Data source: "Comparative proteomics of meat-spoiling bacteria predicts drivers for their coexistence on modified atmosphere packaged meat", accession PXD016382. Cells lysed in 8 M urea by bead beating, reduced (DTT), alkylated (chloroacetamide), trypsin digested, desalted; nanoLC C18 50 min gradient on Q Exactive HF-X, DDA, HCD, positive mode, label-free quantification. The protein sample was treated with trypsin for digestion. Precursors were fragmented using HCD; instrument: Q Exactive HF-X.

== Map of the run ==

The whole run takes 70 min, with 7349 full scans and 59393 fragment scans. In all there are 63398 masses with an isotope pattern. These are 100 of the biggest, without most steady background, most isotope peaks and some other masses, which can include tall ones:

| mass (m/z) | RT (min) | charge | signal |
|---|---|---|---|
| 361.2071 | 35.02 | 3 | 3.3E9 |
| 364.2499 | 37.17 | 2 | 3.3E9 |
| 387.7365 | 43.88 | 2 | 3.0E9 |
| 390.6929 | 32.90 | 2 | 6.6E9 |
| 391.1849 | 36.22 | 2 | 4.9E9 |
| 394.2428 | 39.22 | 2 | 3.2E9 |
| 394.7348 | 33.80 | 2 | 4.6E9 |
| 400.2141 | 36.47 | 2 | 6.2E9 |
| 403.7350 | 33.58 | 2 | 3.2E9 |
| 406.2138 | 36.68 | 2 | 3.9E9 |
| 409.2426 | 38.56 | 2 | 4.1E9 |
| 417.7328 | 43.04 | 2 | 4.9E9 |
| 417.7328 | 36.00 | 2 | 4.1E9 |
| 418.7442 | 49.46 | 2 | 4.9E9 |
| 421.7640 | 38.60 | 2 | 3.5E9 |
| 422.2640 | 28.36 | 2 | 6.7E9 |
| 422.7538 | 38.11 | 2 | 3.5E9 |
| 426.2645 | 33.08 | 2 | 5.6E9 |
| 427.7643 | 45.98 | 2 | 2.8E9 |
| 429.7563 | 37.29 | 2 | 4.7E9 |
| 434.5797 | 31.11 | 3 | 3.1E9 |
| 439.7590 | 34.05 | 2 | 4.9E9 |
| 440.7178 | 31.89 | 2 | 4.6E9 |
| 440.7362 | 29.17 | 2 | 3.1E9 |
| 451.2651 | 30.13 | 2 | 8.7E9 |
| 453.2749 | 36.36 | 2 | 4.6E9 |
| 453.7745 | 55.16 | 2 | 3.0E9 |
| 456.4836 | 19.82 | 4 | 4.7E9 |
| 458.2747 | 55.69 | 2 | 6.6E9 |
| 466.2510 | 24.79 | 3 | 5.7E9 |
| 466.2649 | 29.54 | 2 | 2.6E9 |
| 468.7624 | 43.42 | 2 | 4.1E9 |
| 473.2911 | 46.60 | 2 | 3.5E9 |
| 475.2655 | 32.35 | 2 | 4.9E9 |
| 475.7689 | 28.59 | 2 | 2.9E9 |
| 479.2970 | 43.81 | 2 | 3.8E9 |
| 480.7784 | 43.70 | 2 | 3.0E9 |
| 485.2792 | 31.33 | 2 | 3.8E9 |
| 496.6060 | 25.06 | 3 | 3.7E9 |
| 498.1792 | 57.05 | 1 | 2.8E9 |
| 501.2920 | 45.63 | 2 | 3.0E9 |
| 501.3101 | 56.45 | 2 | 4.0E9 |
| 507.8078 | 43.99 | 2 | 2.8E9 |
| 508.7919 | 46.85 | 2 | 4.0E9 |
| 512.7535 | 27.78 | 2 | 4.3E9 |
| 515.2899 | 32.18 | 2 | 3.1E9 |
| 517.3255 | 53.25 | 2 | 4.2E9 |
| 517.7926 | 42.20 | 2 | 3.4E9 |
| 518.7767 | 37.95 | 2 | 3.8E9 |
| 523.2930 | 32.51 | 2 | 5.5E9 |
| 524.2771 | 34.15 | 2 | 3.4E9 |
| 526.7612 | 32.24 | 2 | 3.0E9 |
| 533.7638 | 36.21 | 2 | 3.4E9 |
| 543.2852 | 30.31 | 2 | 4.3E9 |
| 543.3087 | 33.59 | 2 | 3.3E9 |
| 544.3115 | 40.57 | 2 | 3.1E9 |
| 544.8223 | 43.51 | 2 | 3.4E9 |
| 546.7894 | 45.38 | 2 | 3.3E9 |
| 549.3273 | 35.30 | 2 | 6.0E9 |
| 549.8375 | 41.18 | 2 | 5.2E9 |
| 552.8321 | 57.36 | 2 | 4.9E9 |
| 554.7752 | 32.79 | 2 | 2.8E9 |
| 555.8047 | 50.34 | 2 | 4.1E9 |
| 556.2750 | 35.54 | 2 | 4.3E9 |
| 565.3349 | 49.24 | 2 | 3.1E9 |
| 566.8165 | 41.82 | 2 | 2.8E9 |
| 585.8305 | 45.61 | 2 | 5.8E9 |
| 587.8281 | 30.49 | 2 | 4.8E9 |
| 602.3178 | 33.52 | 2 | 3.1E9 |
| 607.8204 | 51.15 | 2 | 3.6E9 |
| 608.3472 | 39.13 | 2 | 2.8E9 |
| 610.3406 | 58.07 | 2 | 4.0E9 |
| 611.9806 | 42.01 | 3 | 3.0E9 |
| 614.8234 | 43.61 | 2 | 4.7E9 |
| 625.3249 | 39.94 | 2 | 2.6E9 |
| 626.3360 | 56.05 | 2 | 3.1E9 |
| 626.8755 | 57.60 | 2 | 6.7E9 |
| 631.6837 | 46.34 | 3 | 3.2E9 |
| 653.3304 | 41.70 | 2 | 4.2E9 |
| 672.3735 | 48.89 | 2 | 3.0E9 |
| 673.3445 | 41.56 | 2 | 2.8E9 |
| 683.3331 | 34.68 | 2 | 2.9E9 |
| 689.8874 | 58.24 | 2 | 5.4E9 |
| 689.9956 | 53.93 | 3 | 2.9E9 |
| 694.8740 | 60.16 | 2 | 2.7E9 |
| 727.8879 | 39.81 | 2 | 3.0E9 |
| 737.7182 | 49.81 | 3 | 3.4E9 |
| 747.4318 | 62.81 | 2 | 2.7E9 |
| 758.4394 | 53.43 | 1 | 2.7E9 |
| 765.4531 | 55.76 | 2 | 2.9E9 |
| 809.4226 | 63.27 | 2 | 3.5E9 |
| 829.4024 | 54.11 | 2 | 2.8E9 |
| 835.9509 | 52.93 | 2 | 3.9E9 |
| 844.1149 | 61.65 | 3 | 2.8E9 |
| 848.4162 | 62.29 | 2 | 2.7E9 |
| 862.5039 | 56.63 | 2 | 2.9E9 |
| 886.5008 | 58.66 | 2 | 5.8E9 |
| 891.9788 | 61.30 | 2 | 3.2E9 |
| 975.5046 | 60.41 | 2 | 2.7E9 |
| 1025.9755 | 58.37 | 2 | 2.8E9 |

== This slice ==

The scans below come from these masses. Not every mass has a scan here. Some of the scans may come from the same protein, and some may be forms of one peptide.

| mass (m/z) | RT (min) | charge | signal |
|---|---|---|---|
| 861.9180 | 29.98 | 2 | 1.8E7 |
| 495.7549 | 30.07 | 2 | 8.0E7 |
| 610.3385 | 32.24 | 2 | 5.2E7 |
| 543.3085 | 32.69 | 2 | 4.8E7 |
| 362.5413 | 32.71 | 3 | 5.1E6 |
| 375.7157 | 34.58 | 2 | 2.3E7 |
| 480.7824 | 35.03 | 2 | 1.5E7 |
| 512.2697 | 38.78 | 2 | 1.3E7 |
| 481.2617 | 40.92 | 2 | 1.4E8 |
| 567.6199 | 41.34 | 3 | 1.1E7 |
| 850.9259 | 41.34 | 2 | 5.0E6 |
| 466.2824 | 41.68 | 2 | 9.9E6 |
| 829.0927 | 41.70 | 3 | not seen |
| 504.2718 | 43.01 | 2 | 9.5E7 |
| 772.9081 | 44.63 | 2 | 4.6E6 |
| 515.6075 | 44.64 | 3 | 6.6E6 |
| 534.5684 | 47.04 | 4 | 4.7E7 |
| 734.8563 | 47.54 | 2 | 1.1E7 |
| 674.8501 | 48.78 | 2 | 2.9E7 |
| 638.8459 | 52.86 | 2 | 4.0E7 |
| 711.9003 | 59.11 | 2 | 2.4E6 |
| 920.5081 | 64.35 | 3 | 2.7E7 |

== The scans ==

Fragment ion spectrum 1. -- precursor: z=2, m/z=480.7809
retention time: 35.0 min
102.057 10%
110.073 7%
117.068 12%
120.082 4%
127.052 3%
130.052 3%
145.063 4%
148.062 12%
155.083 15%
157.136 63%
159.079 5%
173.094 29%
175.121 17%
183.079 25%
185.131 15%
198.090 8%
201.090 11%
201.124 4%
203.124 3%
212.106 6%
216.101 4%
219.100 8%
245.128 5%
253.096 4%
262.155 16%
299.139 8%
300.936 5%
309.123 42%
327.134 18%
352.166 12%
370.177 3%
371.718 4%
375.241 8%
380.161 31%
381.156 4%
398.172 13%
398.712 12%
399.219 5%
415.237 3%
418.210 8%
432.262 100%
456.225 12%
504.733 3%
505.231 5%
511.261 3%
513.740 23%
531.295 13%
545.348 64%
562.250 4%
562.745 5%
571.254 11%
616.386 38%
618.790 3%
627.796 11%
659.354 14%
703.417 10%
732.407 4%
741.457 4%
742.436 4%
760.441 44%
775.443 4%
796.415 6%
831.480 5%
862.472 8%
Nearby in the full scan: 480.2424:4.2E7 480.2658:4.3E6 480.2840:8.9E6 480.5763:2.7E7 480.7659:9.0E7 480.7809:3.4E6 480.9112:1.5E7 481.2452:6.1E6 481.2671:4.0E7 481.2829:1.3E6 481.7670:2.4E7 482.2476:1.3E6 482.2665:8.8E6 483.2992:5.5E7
Best candidate: no peptide assigned

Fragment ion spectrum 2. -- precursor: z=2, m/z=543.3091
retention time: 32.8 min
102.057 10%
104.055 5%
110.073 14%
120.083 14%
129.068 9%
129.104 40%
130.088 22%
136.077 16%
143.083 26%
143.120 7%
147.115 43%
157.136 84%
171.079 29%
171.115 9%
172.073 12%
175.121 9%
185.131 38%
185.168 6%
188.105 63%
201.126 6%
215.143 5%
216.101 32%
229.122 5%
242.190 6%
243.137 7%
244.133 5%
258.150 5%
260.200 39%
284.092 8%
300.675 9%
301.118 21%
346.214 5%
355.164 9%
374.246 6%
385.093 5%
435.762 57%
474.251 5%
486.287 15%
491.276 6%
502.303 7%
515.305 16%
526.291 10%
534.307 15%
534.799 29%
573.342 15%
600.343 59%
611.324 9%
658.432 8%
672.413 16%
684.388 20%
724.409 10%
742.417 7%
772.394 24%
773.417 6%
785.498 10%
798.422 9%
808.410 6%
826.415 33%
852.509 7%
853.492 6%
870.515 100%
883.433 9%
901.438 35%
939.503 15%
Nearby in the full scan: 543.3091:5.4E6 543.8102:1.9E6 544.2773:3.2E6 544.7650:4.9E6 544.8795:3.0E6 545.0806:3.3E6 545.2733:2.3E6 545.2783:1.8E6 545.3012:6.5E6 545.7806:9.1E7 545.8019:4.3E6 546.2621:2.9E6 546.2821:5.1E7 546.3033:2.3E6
Best candidate: NGEIVAGVAQK
Confidence in the match: firm, 98%
Assignments: [(102.057, "imm. E"), (129.104, "y(1)-H2O+"), (130.088, "y(1)-NH3+"), (147.115, "y(1)+"), (172.073, "b(2)+"), (258.150, "y(2)-NH3+"), (284.092, "b(3)-NH3+"), (301.118, "b(3)+"), (346.214, "y(3)+"), (486.287, "y(10)++"), (502.303, "y(5)+"), (534.307, "p-H2O++"), (534.799, "p-NH3++"), (573.342, "y(6)+"), (672.413, "y(7)+"), (785.498, "y(8)+"), (939.503, "b(10)+")]

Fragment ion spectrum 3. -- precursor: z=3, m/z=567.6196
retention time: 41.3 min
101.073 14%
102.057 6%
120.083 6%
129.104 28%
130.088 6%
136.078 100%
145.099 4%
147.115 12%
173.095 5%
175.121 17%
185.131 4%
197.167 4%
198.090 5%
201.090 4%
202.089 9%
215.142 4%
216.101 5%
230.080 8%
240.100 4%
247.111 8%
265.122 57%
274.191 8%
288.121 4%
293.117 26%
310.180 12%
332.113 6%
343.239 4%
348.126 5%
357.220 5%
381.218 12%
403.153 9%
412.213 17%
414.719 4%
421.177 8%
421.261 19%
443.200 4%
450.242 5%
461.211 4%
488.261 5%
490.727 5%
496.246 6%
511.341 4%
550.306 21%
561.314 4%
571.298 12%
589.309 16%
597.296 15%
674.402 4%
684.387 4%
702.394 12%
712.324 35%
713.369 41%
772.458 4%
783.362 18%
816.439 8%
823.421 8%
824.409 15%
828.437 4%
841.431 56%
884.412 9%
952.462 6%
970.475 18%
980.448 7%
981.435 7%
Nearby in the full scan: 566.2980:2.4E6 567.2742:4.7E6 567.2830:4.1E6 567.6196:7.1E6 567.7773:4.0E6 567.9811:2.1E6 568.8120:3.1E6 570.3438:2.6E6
Best candidate: KIDMTLNTADTDAYK selected as M+1
Confidence in the match: firm, 99%
Assignments: [(129.104, "y(1)-H2O+"), (130.088, "y(1)-NH3+"), (136.078, "imm. Y"), (147.115, "y(1)+"), (288.121, "internal TAD"), (310.180, "y(2)+"), (332.113, "internal DTD"), (348.126, "internal DMT"), (357.220, "b(3)+"), (381.218, "y(3)+"), (403.153, "internal ADTD"), (450.242, "b(8)-H2O++"), (461.211, "internal IDMT"), (488.261, "b(4)+"), (490.727, "y(9)-H2O++"), (496.246, "y(4)+"), (561.314, "a(5)+"), (571.298, "b(5)-H2O+"), (589.309, "b(5)+"), (597.296, "y(5)+"), (674.402, "a(6)+"), (684.387, "b(6)-H2O+"), (702.394, "b(6)+"), (712.324, "y(6)+"), (783.362, "y(7)+"), (816.439, "b(7)+"), (884.412, "y(8)+"), (980.448, "y(9)-H2O+"), (981.435, "y(9)-NH3+")]

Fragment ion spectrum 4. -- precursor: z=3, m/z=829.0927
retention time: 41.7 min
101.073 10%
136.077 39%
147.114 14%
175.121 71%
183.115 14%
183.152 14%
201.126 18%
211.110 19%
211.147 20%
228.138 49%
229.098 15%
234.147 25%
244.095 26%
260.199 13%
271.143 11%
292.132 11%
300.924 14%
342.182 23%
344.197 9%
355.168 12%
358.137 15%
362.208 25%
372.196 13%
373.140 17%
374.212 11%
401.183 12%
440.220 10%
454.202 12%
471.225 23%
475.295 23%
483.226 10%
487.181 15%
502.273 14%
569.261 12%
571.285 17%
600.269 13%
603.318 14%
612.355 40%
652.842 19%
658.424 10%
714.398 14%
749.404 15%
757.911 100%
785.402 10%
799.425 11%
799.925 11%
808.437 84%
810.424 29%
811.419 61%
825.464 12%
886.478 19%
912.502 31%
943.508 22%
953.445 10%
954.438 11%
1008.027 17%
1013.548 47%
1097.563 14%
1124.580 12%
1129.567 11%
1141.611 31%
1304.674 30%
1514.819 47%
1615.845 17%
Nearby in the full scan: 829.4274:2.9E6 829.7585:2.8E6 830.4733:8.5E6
Best candidate: INNEENGVTPLYQTSNVHLQSK
Confidence in the match: firm, 99%
Assignments: [(101.073, "imm. Q"), (136.077, "imm. Y"), (147.114, "y(1)+"), (183.115, "internal VT-H2O"), (183.152, "internal PL-CO"), (201.126, "internal VT"), (211.110, "b(2)-NH3+"), (211.147, "internal PL"), (228.138, "b(2)+"), (229.098, "internal NN"), (234.147, "y(2)+"), (244.095, "internal NE"), (271.143, "internal NGV"), (292.132, "internal YQ"), (342.182, "b(3)+"), (344.197, "y(3)-H2O+"), (362.208, "y(3)+"), (372.196, "internal NGVT"), (373.140, "internal NEE"), (374.212, "internal PLY"), (454.202, "b(4)-NH3+"), (471.225, "b(4)+"), (475.295, "y(4)+"), (502.273, "internal PLYQ"), (600.269, "b(5)+"), (603.318, "internal PLYQT"), (612.355, "y(5)+"), (652.842, "y(11)++"), (749.404, "y(13)-NH3++"), (757.911, "y(13)++"), (799.425, "y(14)-H2O++"), (799.925, "y(14)-NH3++"), (808.437, "y(14)++"), (825.464, "y(7)+"), (886.478, "y(16)++"), (912.502, "y(8)+"), (943.508, "y(17)++"), (953.445, "b(9)-H2O+"), (954.438, "b(9)-NH3+"), (1008.027, "y(18)++"), (1013.548, "y(9)+"), (1124.580, "y(10)-NH3+"), (1129.567, "y(20)++"), (1141.611, "y(10)+"), (1304.674, "y(11)+"), (1514.819, "y(13)+")]

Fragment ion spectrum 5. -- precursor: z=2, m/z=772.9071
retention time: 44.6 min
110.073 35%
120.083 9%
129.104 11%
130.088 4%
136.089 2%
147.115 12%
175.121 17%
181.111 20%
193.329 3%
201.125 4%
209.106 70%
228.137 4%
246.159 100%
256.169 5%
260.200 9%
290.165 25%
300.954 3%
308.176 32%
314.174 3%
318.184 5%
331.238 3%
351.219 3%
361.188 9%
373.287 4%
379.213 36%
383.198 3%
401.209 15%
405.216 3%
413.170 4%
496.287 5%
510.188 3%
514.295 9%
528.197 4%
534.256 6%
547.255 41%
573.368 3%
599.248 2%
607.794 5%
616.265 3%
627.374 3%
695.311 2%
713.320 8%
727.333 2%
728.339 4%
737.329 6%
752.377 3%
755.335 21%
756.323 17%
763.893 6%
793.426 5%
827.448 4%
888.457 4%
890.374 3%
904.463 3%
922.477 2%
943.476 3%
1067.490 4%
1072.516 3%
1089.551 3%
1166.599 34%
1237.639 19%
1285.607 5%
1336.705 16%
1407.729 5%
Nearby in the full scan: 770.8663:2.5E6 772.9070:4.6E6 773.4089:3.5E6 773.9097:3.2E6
Best candidate: HAVAPFESNNFAIK
Confidence in the match: firm, 99%
Assignments: [(110.073, "imm. H"), (120.083, "imm. F"), (129.104, "y(1)-H2O+"), (130.088, "y(1)-NH3+"), (147.115, "y(1)+"), (181.111, "a(2)+"), (209.106, "b(2)+"), (260.200, "y(2)+"), (290.165, "b(3)-H2O+"), (308.176, "b(3)+"), (331.238, "y(3)+"), (351.219, "a(4)+"), (379.213, "b(4)+"), (534.256, "b(10)++"), (607.794, "b(11)++"), (752.377, "b(7)+"), (763.893, "p-H2O++"), (793.426, "y(7)+"), (904.463, "y(8)-H2O+"), (922.477, "y(8)+"), (1166.599, "y(10)+"), (1237.639, "y(11)+"), (1285.607, "b(12)+"), (1336.705, "y(12)+")]

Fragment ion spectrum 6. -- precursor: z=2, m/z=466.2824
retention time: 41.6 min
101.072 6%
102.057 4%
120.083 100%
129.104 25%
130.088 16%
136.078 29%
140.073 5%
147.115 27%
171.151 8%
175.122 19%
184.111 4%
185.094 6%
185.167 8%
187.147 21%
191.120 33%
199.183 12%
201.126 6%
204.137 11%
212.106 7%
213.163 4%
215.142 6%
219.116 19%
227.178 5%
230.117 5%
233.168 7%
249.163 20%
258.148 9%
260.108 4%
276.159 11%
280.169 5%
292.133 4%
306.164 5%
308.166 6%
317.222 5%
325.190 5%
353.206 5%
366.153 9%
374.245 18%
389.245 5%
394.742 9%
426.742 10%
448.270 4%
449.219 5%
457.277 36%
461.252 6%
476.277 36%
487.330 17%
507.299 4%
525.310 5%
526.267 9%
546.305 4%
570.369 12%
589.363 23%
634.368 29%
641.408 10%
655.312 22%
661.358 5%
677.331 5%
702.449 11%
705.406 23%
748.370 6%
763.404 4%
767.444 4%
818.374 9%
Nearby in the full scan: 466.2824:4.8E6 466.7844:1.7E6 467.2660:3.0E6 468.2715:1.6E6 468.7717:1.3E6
Best candidate: QTIISLEK
Confidence in the match: firm, 99%
Assignments: [(101.072, "a(1)+"), (102.057, "imm. E"), (129.104, "y(1)-H2O+"), (130.088, "y(1)-NH3+"), (147.115, "y(1)+"), (212.106, "b(2)-H2O+"), (230.117, "b(2)+"), (258.148, "y(2)-H2O+"), (276.159, "y(2)+"), (325.190, "b(3)-H2O+"), (389.245, "y(3)+"), (457.277, "p-H2O++"), (476.277, "y(4)+"), (525.310, "b(5)-H2O+"), (589.363, "y(5)+"), (702.449, "y(6)+"), (767.444, "b(7)-H2O+")]

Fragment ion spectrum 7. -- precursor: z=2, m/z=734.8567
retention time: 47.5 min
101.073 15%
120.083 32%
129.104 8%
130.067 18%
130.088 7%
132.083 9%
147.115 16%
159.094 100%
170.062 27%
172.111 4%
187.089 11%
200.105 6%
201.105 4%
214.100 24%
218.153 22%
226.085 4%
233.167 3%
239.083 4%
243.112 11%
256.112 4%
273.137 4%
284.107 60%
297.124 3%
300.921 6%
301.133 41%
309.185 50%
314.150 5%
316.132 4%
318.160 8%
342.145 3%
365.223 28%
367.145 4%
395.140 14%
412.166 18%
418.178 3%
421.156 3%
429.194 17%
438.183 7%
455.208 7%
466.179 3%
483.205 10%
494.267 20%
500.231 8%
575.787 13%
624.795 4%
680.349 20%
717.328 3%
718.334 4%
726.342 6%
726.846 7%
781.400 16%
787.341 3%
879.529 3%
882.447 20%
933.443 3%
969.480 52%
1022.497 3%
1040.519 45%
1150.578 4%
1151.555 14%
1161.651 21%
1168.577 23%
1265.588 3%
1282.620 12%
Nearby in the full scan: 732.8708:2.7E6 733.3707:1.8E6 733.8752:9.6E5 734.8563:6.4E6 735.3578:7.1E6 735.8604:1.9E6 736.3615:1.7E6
Best candidate: WNQASTTWEFAK
Confidence in the match: firm, 99%
Assignments: [(101.073, "imm. Q"), (120.083, "imm. F"), (129.104, "y(1)-H2O+"), (130.088, "y(1)-NH3+"), (147.115, "y(1)+"), (159.094, "imm. W"), (172.111, "internal QA-CO"), (200.105, "internal QA"), (218.153, "y(2)+"), (243.112, "internal NQ"), (273.137, "a(2)+"), (284.107, "b(2)-NH3+"), (301.133, "b(2)+"), (314.150, "internal NQA"), (316.132, "internal WE"), (365.223, "y(3)+"), (412.166, "b(3)-NH3+"), (429.194, "b(3)+"), (483.205, "b(4)-NH3+"), (494.267, "y(4)+"), (500.231, "b(4)+"), (575.787, "y(10)-H2O++"), (680.349, "y(5)+"), (726.342, "p-NH3++"), (726.846, "p-NH3++ isotope"), (781.400, "y(6)+"), (882.447, "y(7)+"), (969.480, "y(8)+"), (1040.519, "y(9)+"), (1150.578, "y(10)-H2O+"), (1151.555, "y(10)-NH3+"), (1168.577, "y(10)+"), (1265.588, "y(11)-NH3+"), (1282.620, "y(11)+")]

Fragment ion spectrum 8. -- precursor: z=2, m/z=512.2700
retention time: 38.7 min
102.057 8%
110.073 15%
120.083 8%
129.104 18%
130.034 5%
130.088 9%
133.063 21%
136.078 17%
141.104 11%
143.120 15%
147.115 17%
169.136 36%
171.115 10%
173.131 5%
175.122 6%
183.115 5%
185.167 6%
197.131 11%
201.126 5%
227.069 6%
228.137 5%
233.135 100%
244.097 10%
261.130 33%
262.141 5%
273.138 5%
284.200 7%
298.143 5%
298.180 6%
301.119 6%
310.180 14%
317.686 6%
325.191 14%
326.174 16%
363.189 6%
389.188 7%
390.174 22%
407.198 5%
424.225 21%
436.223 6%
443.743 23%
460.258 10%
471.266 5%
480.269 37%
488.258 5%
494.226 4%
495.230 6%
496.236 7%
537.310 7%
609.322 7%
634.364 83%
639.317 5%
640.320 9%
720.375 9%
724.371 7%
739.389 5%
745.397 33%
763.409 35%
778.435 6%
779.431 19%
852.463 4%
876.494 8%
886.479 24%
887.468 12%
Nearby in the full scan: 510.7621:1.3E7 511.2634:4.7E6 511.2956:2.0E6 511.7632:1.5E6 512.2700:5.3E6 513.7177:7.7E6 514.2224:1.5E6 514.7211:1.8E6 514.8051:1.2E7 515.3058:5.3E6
Best candidate: M[Oxidation]IEPLNYK
Confidence in the match: firm, 99%
Assignments: [(102.057, "imm. E"), (129.104, "y(1)-H2O+"), (130.088, "y(1)-NH3+"), (136.078, "imm. Y"), (147.115, "y(1)+"), (197.131, "b(2)-CH4SO+"), (228.137, "internal LN"), (233.135, "a(2)+"), (261.130, "b(2)+"), (310.180, "y(2)+"), (317.686, "y(5)++"), (325.191, "internal PLN"), (326.174, "b(3)-CH4SO+"), (390.174, "b(3)+"), (407.198, "y(3)-NH3+"), (424.225, "y(3)+"), (480.269, "p-CH4SO++"), (488.258, "internal PLNY"), (537.310, "y(4)+"), (634.364, "y(5)+"), (745.397, "y(6)-H2O+"), (763.409, "y(6)+"), (876.494, "y(7)+")]

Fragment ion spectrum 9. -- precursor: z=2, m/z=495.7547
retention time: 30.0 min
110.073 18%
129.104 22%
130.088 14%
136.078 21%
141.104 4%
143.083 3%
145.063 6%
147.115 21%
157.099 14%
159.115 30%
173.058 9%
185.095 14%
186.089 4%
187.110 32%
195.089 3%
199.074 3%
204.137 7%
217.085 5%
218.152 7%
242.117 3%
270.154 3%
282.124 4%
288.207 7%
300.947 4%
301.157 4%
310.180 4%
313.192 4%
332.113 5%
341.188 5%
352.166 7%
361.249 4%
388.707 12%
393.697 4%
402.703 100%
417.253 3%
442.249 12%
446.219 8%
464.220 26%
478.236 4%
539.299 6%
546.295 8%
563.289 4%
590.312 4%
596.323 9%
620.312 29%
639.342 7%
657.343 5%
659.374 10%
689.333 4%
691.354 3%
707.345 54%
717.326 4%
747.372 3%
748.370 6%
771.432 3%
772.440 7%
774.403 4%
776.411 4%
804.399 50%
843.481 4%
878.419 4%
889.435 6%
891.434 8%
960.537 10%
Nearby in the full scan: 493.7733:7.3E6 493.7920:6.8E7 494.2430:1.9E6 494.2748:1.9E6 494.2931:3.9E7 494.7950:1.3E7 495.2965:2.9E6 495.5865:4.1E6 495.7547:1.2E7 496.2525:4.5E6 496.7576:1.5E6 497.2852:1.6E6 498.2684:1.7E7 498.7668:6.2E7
Best candidate: DVHYDTIK
Confidence in the match: good, 90%
Assignments: [(110.073, "imm. H"), (129.104, "y(1)-H2O+"), (130.088, "y(1)-NH3+"), (136.078, "imm. Y"), (147.115, "y(1)+"), (187.110, "a(2)+"), (352.166, "b(3)+"), (361.249, "y(3)+"), (388.707, "y(6)++"), (639.342, "y(5)+"), (776.411, "y(6)+")]

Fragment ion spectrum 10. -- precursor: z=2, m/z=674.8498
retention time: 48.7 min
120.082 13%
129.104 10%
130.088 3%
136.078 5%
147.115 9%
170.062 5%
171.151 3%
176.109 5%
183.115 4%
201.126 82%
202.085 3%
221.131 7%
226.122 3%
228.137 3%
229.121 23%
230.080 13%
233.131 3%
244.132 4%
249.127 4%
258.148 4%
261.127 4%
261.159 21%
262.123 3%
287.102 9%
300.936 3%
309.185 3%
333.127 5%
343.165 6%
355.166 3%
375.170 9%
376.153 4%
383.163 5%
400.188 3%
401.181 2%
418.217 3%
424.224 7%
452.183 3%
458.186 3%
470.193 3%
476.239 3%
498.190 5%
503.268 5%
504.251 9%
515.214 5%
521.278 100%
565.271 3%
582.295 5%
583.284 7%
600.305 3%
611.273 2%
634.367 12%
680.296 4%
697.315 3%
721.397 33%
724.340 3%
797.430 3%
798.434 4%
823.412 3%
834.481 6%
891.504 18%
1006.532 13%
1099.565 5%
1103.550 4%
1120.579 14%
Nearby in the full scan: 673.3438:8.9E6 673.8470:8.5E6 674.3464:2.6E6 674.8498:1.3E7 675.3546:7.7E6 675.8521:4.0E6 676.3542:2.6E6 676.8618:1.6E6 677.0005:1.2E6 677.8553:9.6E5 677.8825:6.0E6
Best candidate: DLNDGLSLPYNK
Confidence in the match: firm, 99%
Assignments: [(129.104, "y(1)-H2O+"), (130.088, "y(1)-NH3+"), (136.078, "imm. Y"), (147.115, "y(1)+"), (201.126, "a(2)+"), (202.085, "internal ND-CO"), (228.137, "internal LN"), (229.121, "b(2)+"), (230.080, "internal ND"), (233.131, "internal PY-CO"), (244.132, "y(2)-NH3+"), (258.148, "internal GLS"), (261.127, "internal PY"), (261.159, "y(2)+"), (287.102, "internal NDG"), (343.165, "b(3)+"), (375.170, "internal PYN"), (400.188, "internal LNDG"), (424.224, "y(3)+"), (498.190, "b(5)-NH3+"), (503.268, "y(4)-H2O+"), (504.251, "y(4)-NH3+"), (515.214, "b(5)+"), (521.278, "y(4)+"), (611.273, "b(6)-NH3+"), (634.367, "y(5)+"), (721.397, "y(6)+"), (834.481, "y(7)+"), (891.504, "y(8)+"), (1006.532, "y(9)+"), (1103.550, "y(10)-NH3+"), (1120.579, "y(10)+")]

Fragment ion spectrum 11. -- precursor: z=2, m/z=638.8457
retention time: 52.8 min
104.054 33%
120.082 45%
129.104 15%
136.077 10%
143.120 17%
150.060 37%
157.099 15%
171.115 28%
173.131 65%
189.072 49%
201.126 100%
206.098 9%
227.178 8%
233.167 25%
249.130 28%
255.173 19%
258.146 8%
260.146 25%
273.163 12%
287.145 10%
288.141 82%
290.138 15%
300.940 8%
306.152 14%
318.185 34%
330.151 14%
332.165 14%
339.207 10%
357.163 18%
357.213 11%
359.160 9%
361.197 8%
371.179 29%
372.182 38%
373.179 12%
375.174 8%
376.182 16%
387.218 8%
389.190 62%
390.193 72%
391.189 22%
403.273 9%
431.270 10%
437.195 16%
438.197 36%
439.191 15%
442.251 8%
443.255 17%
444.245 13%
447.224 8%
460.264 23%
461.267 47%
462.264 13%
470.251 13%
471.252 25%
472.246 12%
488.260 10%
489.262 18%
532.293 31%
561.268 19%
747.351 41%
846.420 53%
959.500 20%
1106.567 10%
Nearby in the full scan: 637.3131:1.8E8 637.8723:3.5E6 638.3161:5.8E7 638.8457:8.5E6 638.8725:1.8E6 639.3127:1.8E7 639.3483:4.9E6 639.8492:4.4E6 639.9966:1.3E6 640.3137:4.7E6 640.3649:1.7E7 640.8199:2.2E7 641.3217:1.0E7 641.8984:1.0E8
Best candidate: VAFIVWNANDK
Confidence in the match: firm, 99%
Assignments: [(120.082, "imm. F"), (129.104, "y(1)-H2O+"), (143.120, "a(2)+"), (171.115, "b(2)+"), (318.185, "b(3)+"), (359.160, "y(3)-NH3+"), (376.182, "y(3)+"), (403.273, "a(4)+"), (431.270, "b(4)+"), (447.224, "y(4)+"), (471.252, "y(8)-H2O++"), (561.268, "y(5)+"), (747.351, "y(6)+"), (846.420, "y(7)+"), (959.500, "y(8)+"), (1106.567, "y(9)+")]

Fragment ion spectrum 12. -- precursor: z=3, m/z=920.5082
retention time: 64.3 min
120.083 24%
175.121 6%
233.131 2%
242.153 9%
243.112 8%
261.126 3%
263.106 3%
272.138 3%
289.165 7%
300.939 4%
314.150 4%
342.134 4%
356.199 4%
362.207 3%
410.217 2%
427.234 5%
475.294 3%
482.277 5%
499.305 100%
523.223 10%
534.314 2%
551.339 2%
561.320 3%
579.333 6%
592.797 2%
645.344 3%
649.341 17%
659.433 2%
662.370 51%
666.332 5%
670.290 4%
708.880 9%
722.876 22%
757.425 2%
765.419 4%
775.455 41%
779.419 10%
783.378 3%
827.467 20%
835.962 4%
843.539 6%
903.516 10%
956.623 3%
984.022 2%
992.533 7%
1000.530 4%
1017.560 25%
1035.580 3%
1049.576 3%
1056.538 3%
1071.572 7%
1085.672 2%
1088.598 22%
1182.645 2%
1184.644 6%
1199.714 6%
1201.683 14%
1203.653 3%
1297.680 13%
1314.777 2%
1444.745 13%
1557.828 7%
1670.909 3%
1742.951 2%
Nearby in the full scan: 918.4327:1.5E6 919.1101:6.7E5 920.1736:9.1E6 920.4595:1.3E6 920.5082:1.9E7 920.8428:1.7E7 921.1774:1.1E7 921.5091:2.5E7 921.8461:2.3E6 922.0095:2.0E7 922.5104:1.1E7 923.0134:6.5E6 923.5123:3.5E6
Best candidate: IQLSHPVPYFDFILANQLYPINR selected as M+1
Confidence in the match: firm, 99%
Assignments: [(120.083, "imm. F"), (175.121, "y(1)+"), (233.131, "internal PY-CO"), (242.153, "b(2)+"), (243.112, "internal NQ"), (261.126, "internal PY"), (263.106, "internal FD"), (272.138, "y(2)-NH3+"), (289.165, "y(2)+"), (314.150, "internal ANQ"), (356.199, "internal NQL"), (427.234, "internal LANQ"), (482.277, "y(4)-NH3+"), (499.305, "y(4)+"), (523.223, "internal PYFD"), (551.339, "a(5)+"), (561.320, "b(5)-H2O+"), (579.333, "b(5)+"), (645.344, "y(5)-NH3+"), (649.341, "b(11)++"), (662.370, "y(5)+"), (722.876, "b(12)++"), (775.455, "b(7)+"), (779.419, "b(13)++"), (783.378, "internal PYFDFI"), (835.962, "b(14)++"), (903.516, "y(7)+"), (984.022, "b(17)-NH3++"), (992.533, "b(17)++"), (1000.530, "y(8)-NH3+"), (1017.560, "y(8)+"), (1035.580, "b(9)+"), (1071.572, "y(9)-NH3+"), (1088.598, "y(9)+"), (1182.645, "b(10)+"), (1201.683, "y(10)+"), (1297.680, "b(11)+"), (1314.777, "y(11)+"), (1444.745, "b(12)+"), (1557.828, "b(13)+"), (1670.909, "b(14)+")]

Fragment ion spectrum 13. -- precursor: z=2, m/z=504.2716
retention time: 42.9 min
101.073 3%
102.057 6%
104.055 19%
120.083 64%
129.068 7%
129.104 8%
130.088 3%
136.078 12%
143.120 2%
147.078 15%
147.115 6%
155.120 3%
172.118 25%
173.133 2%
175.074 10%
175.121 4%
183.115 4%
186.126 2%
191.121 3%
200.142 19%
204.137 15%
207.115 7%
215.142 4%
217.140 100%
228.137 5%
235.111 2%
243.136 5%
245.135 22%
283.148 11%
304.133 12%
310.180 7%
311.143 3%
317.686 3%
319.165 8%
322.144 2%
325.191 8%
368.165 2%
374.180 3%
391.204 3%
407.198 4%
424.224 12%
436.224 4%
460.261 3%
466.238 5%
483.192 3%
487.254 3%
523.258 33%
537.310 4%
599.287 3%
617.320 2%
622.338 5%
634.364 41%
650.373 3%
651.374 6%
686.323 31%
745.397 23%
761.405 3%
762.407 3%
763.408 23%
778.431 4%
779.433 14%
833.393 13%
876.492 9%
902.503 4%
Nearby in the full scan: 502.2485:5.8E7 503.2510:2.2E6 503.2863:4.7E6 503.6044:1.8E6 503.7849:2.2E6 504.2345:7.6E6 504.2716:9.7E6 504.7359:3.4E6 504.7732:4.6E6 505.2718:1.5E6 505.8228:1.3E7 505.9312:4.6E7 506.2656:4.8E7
Against scan 8, the neutral mass is about 16.00 Da lighter. Shared peaks include that scan's y(1)+, y(2)+, y(3)+, y(4)+, y(5)+, y(5)++, y(6)+ and y(7)+. Moved by the same mass: scan 8's b(2)+ to 245.135, b(3)+ to 374.180.
Best candidate: MIEPLNYK
Confidence in the match: firm, 99%
Assignments: [(102.057, "imm. E"), (104.055, "imm. M"), (129.104, "y(1)-H2O+"), (130.088, "y(1)-NH3+"), (136.078, "imm. Y"), (147.115, "y(1)+"), (200.142, "internal LN-CO"), (215.142, "internal IE-CO"), (217.140, "a(2)+"), (228.137, "internal LN"), (243.136, "internal IE"), (245.135, "b(2)+"), (310.180, "y(2)+"), (317.686, "y(5)++"), (325.191, "internal PLN"), (374.180, "b(3)+"), (391.204, "internal LNY"), (407.198, "y(3)-NH3+"), (424.224, "y(3)+"), (537.310, "y(4)+"), (634.364, "y(5)+"), (745.397, "y(6)-H2O+"), (763.408, "y(6)+"), (876.492, "y(7)+")]
Likely co-fragmented peptide: SSFYGFDGK (2+, m/z 504.23): b(2)+ 175.074, y(2)+ 204.137, y(3)+ 319.165, b(3)+ 322.144, y(4)+ 466.238, y(5)+ 523.258, y(6)+ 686.323, y(7)+ 833.393

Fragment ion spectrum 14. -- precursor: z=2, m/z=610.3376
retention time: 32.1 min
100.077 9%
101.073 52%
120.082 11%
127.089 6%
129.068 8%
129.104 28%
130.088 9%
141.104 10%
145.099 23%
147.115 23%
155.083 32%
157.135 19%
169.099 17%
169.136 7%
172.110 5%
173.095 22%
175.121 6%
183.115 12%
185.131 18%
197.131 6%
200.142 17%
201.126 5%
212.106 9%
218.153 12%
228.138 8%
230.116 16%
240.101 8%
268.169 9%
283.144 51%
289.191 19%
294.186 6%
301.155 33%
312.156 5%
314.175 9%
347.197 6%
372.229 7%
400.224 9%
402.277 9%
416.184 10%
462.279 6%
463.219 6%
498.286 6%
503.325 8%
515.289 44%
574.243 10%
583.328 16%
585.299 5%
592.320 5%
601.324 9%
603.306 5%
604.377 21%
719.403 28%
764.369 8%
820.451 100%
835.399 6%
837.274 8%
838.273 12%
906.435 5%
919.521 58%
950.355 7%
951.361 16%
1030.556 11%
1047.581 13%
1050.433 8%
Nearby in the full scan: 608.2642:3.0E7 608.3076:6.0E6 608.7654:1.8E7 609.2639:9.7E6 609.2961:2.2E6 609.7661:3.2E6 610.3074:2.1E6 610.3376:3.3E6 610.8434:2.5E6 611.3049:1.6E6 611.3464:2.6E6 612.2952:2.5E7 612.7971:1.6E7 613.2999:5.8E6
Best candidate: ATQVTDTTLAAK
Confidence in the match: firm, 99%
Assignments: [(101.073, "imm. Q"), (129.104, "y(1)-H2O+"), (130.088, "y(1)-NH3+"), (145.099, "a(2)+"), (147.115, "y(1)+"), (155.083, "b(2)-H2O+"), (157.135, "internal LA-CO"), (173.095, "b(2)+"), (185.131, "internal LA"), (200.142, "y(2)-H2O+"), (201.126, "y(2)-NH3+"), (212.106, "internal TQ-H2O"), (218.153, "y(2)+"), (228.138, "internal QV"), (230.116, "internal TQ"), (283.144, "b(3)-H2O+"), (289.191, "y(3)+"), (301.155, "b(3)+"), (372.229, "a(4)+"), (400.224, "b(4)+"), (402.277, "y(4)+"), (503.325, "y(5)+"), (515.289, "y(10)-H2O++"), (604.377, "y(6)+"), (719.403, "y(7)+"), (820.451, "y(8)+"), (919.521, "y(9)+"), (1030.556, "y(10)-NH3+"), (1047.581, "y(10)+")]

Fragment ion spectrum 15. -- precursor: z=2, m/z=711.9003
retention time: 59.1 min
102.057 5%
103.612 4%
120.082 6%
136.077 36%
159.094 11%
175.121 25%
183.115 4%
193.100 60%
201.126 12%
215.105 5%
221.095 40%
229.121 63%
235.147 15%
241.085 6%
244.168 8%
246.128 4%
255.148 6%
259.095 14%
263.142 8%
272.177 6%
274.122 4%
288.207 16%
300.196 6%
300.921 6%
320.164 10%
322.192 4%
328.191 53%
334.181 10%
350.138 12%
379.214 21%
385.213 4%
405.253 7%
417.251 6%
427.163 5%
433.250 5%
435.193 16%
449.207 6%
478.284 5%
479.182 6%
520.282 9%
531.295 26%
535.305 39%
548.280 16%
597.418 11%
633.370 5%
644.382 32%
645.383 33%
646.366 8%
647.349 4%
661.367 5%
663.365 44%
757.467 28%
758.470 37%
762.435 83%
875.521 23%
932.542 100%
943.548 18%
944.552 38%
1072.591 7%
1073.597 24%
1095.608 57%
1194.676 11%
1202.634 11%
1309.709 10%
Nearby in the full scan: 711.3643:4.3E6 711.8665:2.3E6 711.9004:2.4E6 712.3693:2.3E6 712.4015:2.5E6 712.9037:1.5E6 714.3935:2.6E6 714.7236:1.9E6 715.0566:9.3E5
Best candidate: IDVYGIVQGVGFR
Confidence in the match: firm, 99%
Assignments: [(120.082, "imm. F"), (136.077, "imm. Y"), (175.121, "y(1)+"), (193.100, "internal YG-CO"), (201.126, "a(2)+"), (215.105, "internal DV"), (221.095, "internal YG"), (229.121, "b(2)+"), (235.147, "internal VY-CO"), (263.142, "internal VY"), (300.196, "a(3)+"), (320.164, "internal VYG"), (322.192, "y(2)+"), (328.191, "b(3)+"), (334.181, "internal YGI"), (379.214, "y(3)+"), (433.250, "internal VYGI"), (435.193, "internal DVYG"), (478.284, "y(4)+"), (520.282, "a(5)+"), (535.305, "y(5)+"), (548.280, "b(5)+"), (633.370, "a(6)+"), (661.367, "b(6)+"), (663.365, "y(6)+"), (762.435, "y(7)+"), (875.521, "y(8)+"), (932.542, "y(9)+"), (1095.608, "y(10)+"), (1194.676, "y(11)+"), (1309.709, "y(12)+")]

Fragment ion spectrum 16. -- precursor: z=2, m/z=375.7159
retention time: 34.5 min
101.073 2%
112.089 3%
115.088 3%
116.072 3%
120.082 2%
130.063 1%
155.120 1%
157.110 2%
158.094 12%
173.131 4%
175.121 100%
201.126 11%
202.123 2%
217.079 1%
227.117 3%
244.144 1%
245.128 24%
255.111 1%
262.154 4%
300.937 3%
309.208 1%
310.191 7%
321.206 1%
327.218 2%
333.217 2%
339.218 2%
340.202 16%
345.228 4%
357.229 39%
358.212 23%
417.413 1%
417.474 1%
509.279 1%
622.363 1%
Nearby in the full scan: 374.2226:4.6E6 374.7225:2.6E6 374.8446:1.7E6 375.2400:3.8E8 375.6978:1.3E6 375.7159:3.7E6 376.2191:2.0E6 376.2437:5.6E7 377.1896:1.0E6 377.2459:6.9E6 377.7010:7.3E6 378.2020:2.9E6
Best candidate: GAINFTK
Confidence in the match: tentative, 50%
Assignments: [(101.073, "a(2)+"), (120.082, "imm. F"), (509.279, "y(4)+"), (622.363, "y(5)+")]

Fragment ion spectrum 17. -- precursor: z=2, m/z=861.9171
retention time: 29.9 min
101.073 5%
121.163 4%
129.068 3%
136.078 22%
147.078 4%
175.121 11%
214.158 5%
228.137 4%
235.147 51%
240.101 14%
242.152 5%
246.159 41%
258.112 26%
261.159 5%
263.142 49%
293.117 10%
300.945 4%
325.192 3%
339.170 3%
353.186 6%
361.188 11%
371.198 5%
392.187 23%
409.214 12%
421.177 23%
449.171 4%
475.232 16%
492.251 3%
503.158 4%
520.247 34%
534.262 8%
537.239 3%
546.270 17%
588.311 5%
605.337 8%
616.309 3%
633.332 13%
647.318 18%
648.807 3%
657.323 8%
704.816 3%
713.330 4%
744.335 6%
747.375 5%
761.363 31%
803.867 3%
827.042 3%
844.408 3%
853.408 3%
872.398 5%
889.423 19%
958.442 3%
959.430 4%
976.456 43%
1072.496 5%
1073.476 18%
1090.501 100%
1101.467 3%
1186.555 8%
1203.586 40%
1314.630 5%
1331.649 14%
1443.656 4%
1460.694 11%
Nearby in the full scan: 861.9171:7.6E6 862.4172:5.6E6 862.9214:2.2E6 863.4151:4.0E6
Best candidate: VYEQINSQNTANDAR
Confidence in the match: firm, 99%
Assignments: [(101.073, "imm. Q"), (136.078, "imm. Y"), (175.121, "y(1)+"), (214.158, "internal QI-CO"), (228.137, "internal IN"), (235.147, "a(2)+"), (240.101, "internal EQ-H2O"), (242.152, "internal QI"), (246.159, "y(2)+"), (258.112, "internal EQ"), (263.142, "b(2)+"), (293.117, "internal YE"), (353.186, "internal EQI-H2O"), (361.188, "y(3)+"), (371.198, "internal EQI"), (392.187, "b(3)+"), (421.177, "internal YEQ"), (475.232, "y(4)+"), (492.251, "a(4)+"), (520.247, "b(4)+"), (534.262, "internal YEQI"), (537.239, "y(10)-NH3++"), (546.270, "y(5)+"), (605.337, "a(5)+"), (616.309, "b(5)-NH3+"), (633.332, "b(5)+"), (647.318, "y(6)+"), (657.323, "y(12)-H2O++"), (744.335, "y(7)-NH3+"), (747.375, "b(6)+"), (761.363, "y(7)+"), (803.867, "y(14)-NH3++"), (853.408, "p-NH3++"), (872.398, "y(8)-NH3+"), (889.423, "y(8)+"), (958.442, "y(9)-H2O+"), (959.430, "y(9)-NH3+"), (976.456, "y(9)+"), (1072.496, "y(10)-H2O+"), (1073.476, "y(10)-NH3+"), (1090.501, "y(10)+"), (1186.555, "y(11)-NH3+"), (1203.586, "y(11)+"), (1314.630, "y(12)-NH3+"), (1331.649, "y(12)+"), (1443.656, "y(13)-NH3+"), (1460.694, "y(13)+")]

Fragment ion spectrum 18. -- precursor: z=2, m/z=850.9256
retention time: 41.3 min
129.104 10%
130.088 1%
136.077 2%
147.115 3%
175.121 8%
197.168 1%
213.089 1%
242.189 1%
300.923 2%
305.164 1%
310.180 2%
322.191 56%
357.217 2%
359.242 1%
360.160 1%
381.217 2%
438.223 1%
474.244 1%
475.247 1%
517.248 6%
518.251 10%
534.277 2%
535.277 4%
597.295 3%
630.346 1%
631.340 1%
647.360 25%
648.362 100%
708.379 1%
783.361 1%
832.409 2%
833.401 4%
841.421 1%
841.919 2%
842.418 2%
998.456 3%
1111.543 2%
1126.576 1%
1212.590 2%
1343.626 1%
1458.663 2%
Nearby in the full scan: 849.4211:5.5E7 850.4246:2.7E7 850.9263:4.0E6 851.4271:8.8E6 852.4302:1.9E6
Best candidate: KIDMTLNTADTDAYK selected as M+1
Confidence in the match: good, 90%
Assignments: [(129.104, "y(1)-H2O+"), (130.088, "y(1)-NH3+"), (136.077, "imm. Y"), (147.115, "y(1)+"), (242.189, "b(2)+"), (310.180, "y(2)+"), (357.217, "b(3)+"), (381.217, "y(3)+"), (597.295, "y(5)+"), (783.361, "y(7)+"), (841.421, "p-H2O++"), (841.919, "p-NH3++"), (842.418, "p-NH3++ isotope"), (998.456, "y(9)+"), (1111.543, "y(10)+"), (1212.590, "y(11)+"), (1343.626, "y(12)+"), (1458.663, "y(13)+")]

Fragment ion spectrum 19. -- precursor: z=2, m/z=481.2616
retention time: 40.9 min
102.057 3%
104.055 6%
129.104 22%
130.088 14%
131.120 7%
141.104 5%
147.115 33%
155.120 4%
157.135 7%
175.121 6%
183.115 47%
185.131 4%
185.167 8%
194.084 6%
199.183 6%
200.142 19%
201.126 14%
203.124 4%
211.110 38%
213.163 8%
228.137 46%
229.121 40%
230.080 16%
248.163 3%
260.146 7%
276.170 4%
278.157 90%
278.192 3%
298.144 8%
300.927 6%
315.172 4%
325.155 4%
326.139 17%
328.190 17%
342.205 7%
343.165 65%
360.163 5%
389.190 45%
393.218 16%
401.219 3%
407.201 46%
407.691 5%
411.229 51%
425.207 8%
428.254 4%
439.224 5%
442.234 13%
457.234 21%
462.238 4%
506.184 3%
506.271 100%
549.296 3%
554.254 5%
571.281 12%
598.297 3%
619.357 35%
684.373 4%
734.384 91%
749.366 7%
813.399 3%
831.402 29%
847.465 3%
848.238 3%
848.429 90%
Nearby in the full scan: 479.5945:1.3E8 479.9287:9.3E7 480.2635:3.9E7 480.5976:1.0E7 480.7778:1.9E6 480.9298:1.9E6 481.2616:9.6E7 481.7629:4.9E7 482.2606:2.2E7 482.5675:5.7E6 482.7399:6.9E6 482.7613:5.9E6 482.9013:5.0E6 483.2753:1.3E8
Best candidate: LNDIVEMK
Confidence in the match: firm, 99%
Assignments: [(102.057, "imm. E"), (104.055, "imm. M"), (129.104, "y(1)-H2O+"), (130.088, "y(1)-NH3+"), (147.115, "y(1)+"), (185.167, "internal IV-CO"), (200.142, "a(2)+"), (201.126, "internal DI-CO"), (211.110, "b(2)-NH3+"), (213.163, "internal IV"), (228.137, "b(2)+"), (229.121, "internal DI"), (230.080, "internal ND"), (260.146, "y(2)-H2O+"), (278.157, "y(2)+"), (315.172, "a(3)+"), (325.155, "b(3)-H2O+"), (326.139, "b(3)-NH3+"), (328.190, "internal DIV"), (342.205, "internal IVE"), (343.165, "b(3)+"), (360.163, "internal VEM"), (389.190, "y(3)-H2O+"), (407.201, "y(3)+"), (439.224, "b(4)-NH3+"), (442.234, "internal NDIV"), (457.234, "internal DIVE"), (506.271, "y(4)+"), (619.357, "y(5)+"), (734.384, "y(6)+"), (831.402, "y(7)-NH3+"), (848.429, "y(7)+")]

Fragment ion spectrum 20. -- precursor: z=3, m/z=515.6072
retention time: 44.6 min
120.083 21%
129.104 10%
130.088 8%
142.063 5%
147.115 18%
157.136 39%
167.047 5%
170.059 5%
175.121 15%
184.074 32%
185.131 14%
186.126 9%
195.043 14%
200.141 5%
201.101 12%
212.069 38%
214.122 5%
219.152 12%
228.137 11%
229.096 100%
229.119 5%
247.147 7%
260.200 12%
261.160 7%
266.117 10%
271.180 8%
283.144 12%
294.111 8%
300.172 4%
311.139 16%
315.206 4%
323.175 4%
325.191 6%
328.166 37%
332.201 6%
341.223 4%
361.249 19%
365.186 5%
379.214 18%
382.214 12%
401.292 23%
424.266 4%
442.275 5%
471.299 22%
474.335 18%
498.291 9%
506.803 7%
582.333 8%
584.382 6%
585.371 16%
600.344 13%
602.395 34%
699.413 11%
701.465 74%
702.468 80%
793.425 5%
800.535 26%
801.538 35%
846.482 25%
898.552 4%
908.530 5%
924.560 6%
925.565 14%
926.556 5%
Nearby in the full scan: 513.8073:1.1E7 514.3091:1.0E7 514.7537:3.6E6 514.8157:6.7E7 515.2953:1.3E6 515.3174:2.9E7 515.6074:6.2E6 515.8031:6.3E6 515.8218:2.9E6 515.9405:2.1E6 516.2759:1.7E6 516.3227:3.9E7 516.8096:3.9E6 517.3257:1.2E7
The same neutral mass as scan 5, at another charge and at about the same time. The peaks in common include scan 5's b(4)+, y(1)+, y(2)+ and y(7)+.
Best candidate: HAVAPFESNNFAIK
Confidence in the match: good, 90%
Assignments: [(120.083, "imm. F"), (130.088, "y(1)-NH3+"), (147.115, "y(1)+"), (260.200, "y(2)+"), (379.214, "b(4)+"), (793.425, "y(7)+")]

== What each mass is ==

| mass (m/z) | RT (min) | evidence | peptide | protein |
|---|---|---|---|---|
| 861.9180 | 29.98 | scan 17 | VYEQINSQNTANDAR | Oligopeptide ABC transporter, periplasmic oligopeptide-binding protein OppA (TC 3.A.1.5.1) (A0ABM9V7F6) |
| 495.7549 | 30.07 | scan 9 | DVHYDTIK | Oligopeptide ABC transporter, periplasmic oligopeptide-binding protein OppA (TC 3.A.1.5.1) (A0ABM9V7F6) |
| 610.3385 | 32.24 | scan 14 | ATQVTDTTLAAK | Oligopeptide ABC transporter, periplasmic oligopeptide-binding protein OppA (TC 3.A.1.5.1) (A0ABM9V7F6) |
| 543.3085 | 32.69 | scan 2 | NGEIVAGVAQK | Oligopeptide ABC transporter, periplasmic oligopeptide-binding protein OppA (TC 3.A.1.5.1) (A0ABM9V7F6) |
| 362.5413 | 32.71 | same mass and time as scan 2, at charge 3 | NGEIVAGVAQK | Oligopeptide ABC transporter, periplasmic oligopeptide-binding protein OppA (TC 3.A.1.5.1) (A0ABM9V7F6) |
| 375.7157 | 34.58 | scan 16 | GAINFTK (uncertain) | Oligopeptide ABC transporter, periplasmic oligopeptide-binding protein OppA (TC 3.A.1.5.1) (A0ABM9V7F6), if the peptide is right |
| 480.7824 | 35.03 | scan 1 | not assigned | - |
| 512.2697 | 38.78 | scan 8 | M[Oxidation]IEPLNYK | DUF951 domain-containing protein (A0A9Q3SZF6) |
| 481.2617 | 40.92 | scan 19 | LNDIVEMK | DUF951 domain-containing protein (A0A9Q3SZF6) |
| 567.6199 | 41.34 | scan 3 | KIDMTLNTADTDAYK selected as M+1 | Oligopeptide ABC transporter, periplasmic oligopeptide-binding protein OppA (TC 3.A.1.5.1) (A0ABM9V7F6) |
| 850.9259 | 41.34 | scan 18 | KIDMTLNTADTDAYK selected as M+1 | Oligopeptide ABC transporter, periplasmic oligopeptide-binding protein OppA (TC 3.A.1.5.1) (A0ABM9V7F6) |
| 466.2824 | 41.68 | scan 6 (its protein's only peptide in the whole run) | QTIISLEK | Helix-turn-helix transcriptional regulator (A0A9Q3XTW5) (rests on one peptide) |
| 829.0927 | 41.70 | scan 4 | INNEENGVTPLYQTSNVHLQSK | Oligopeptide ABC transporter, periplasmic oligopeptide-binding protein OppA (TC 3.A.1.5.1) (A0ABM9V7F6) |
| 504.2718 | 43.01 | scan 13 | MIEPLNYK | DUF951 domain-containing protein (A0A9Q3SZF6) |
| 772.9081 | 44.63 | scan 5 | HAVAPFESNNFAIK | acylphosphatase (A0A9Q3SZB5) |
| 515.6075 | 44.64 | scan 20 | HAVAPFESNNFAIK | acylphosphatase (A0A9Q3SZB5) |
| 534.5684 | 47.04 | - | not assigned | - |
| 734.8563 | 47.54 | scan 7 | WNQASTTWEFAK | Oligopeptide ABC transporter, periplasmic oligopeptide-binding protein OppA (TC 3.A.1.5.1) (A0ABM9V7F6) |
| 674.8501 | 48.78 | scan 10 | DLNDGLSLPYNK | Oligopeptide ABC transporter, periplasmic oligopeptide-binding protein OppA (TC 3.A.1.5.1) (A0ABM9V7F6) |
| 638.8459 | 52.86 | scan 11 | VAFIVWNANDK | Oligopeptide ABC transporter, periplasmic oligopeptide-binding protein OppA (TC 3.A.1.5.1) (A0ABM9V7F6) |
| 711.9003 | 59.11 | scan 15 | IDVYGIVQGVGFR | acylphosphatase (A0A9Q3SZB5) |
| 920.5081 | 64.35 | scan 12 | IQLSHPVPYFDFILANQLYPINR selected as M+1 | Oligopeptide ABC transporter, periplasmic oligopeptide-binding protein OppA (TC 3.A.1.5.1) (A0ABM9V7F6) |

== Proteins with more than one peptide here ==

- Scans 2, 3, 4, 7, 9, 10, 11, 12, 14, 17 and 18: 10 peptides of Oligopeptide ABC transporter, periplasmic oligopeptide-binding protein OppA (TC 3.A.1.5.1) (C122C_1493, A0ABM9V7F6). These scans cover residues 72-82, 165-187, 215-226, 235-254, 290-300, 347-358, 376-390, 468-482 and 492-513 of its 532 residues. Scan 16 may belong here too.
- Scans 5, 15 and 20: 2 peptides of acylphosphatase (C122C_0998, A0A9Q3SZB5). These scans cover residues 7-19 and 77-90 of its 90 residues.
- Scans 8, 13 and 19: 2 peptides of DUF951 domain-containing protein (C122C_0776, A0A9Q3SZF6). These scans cover residues 1-16 of its 67 residues.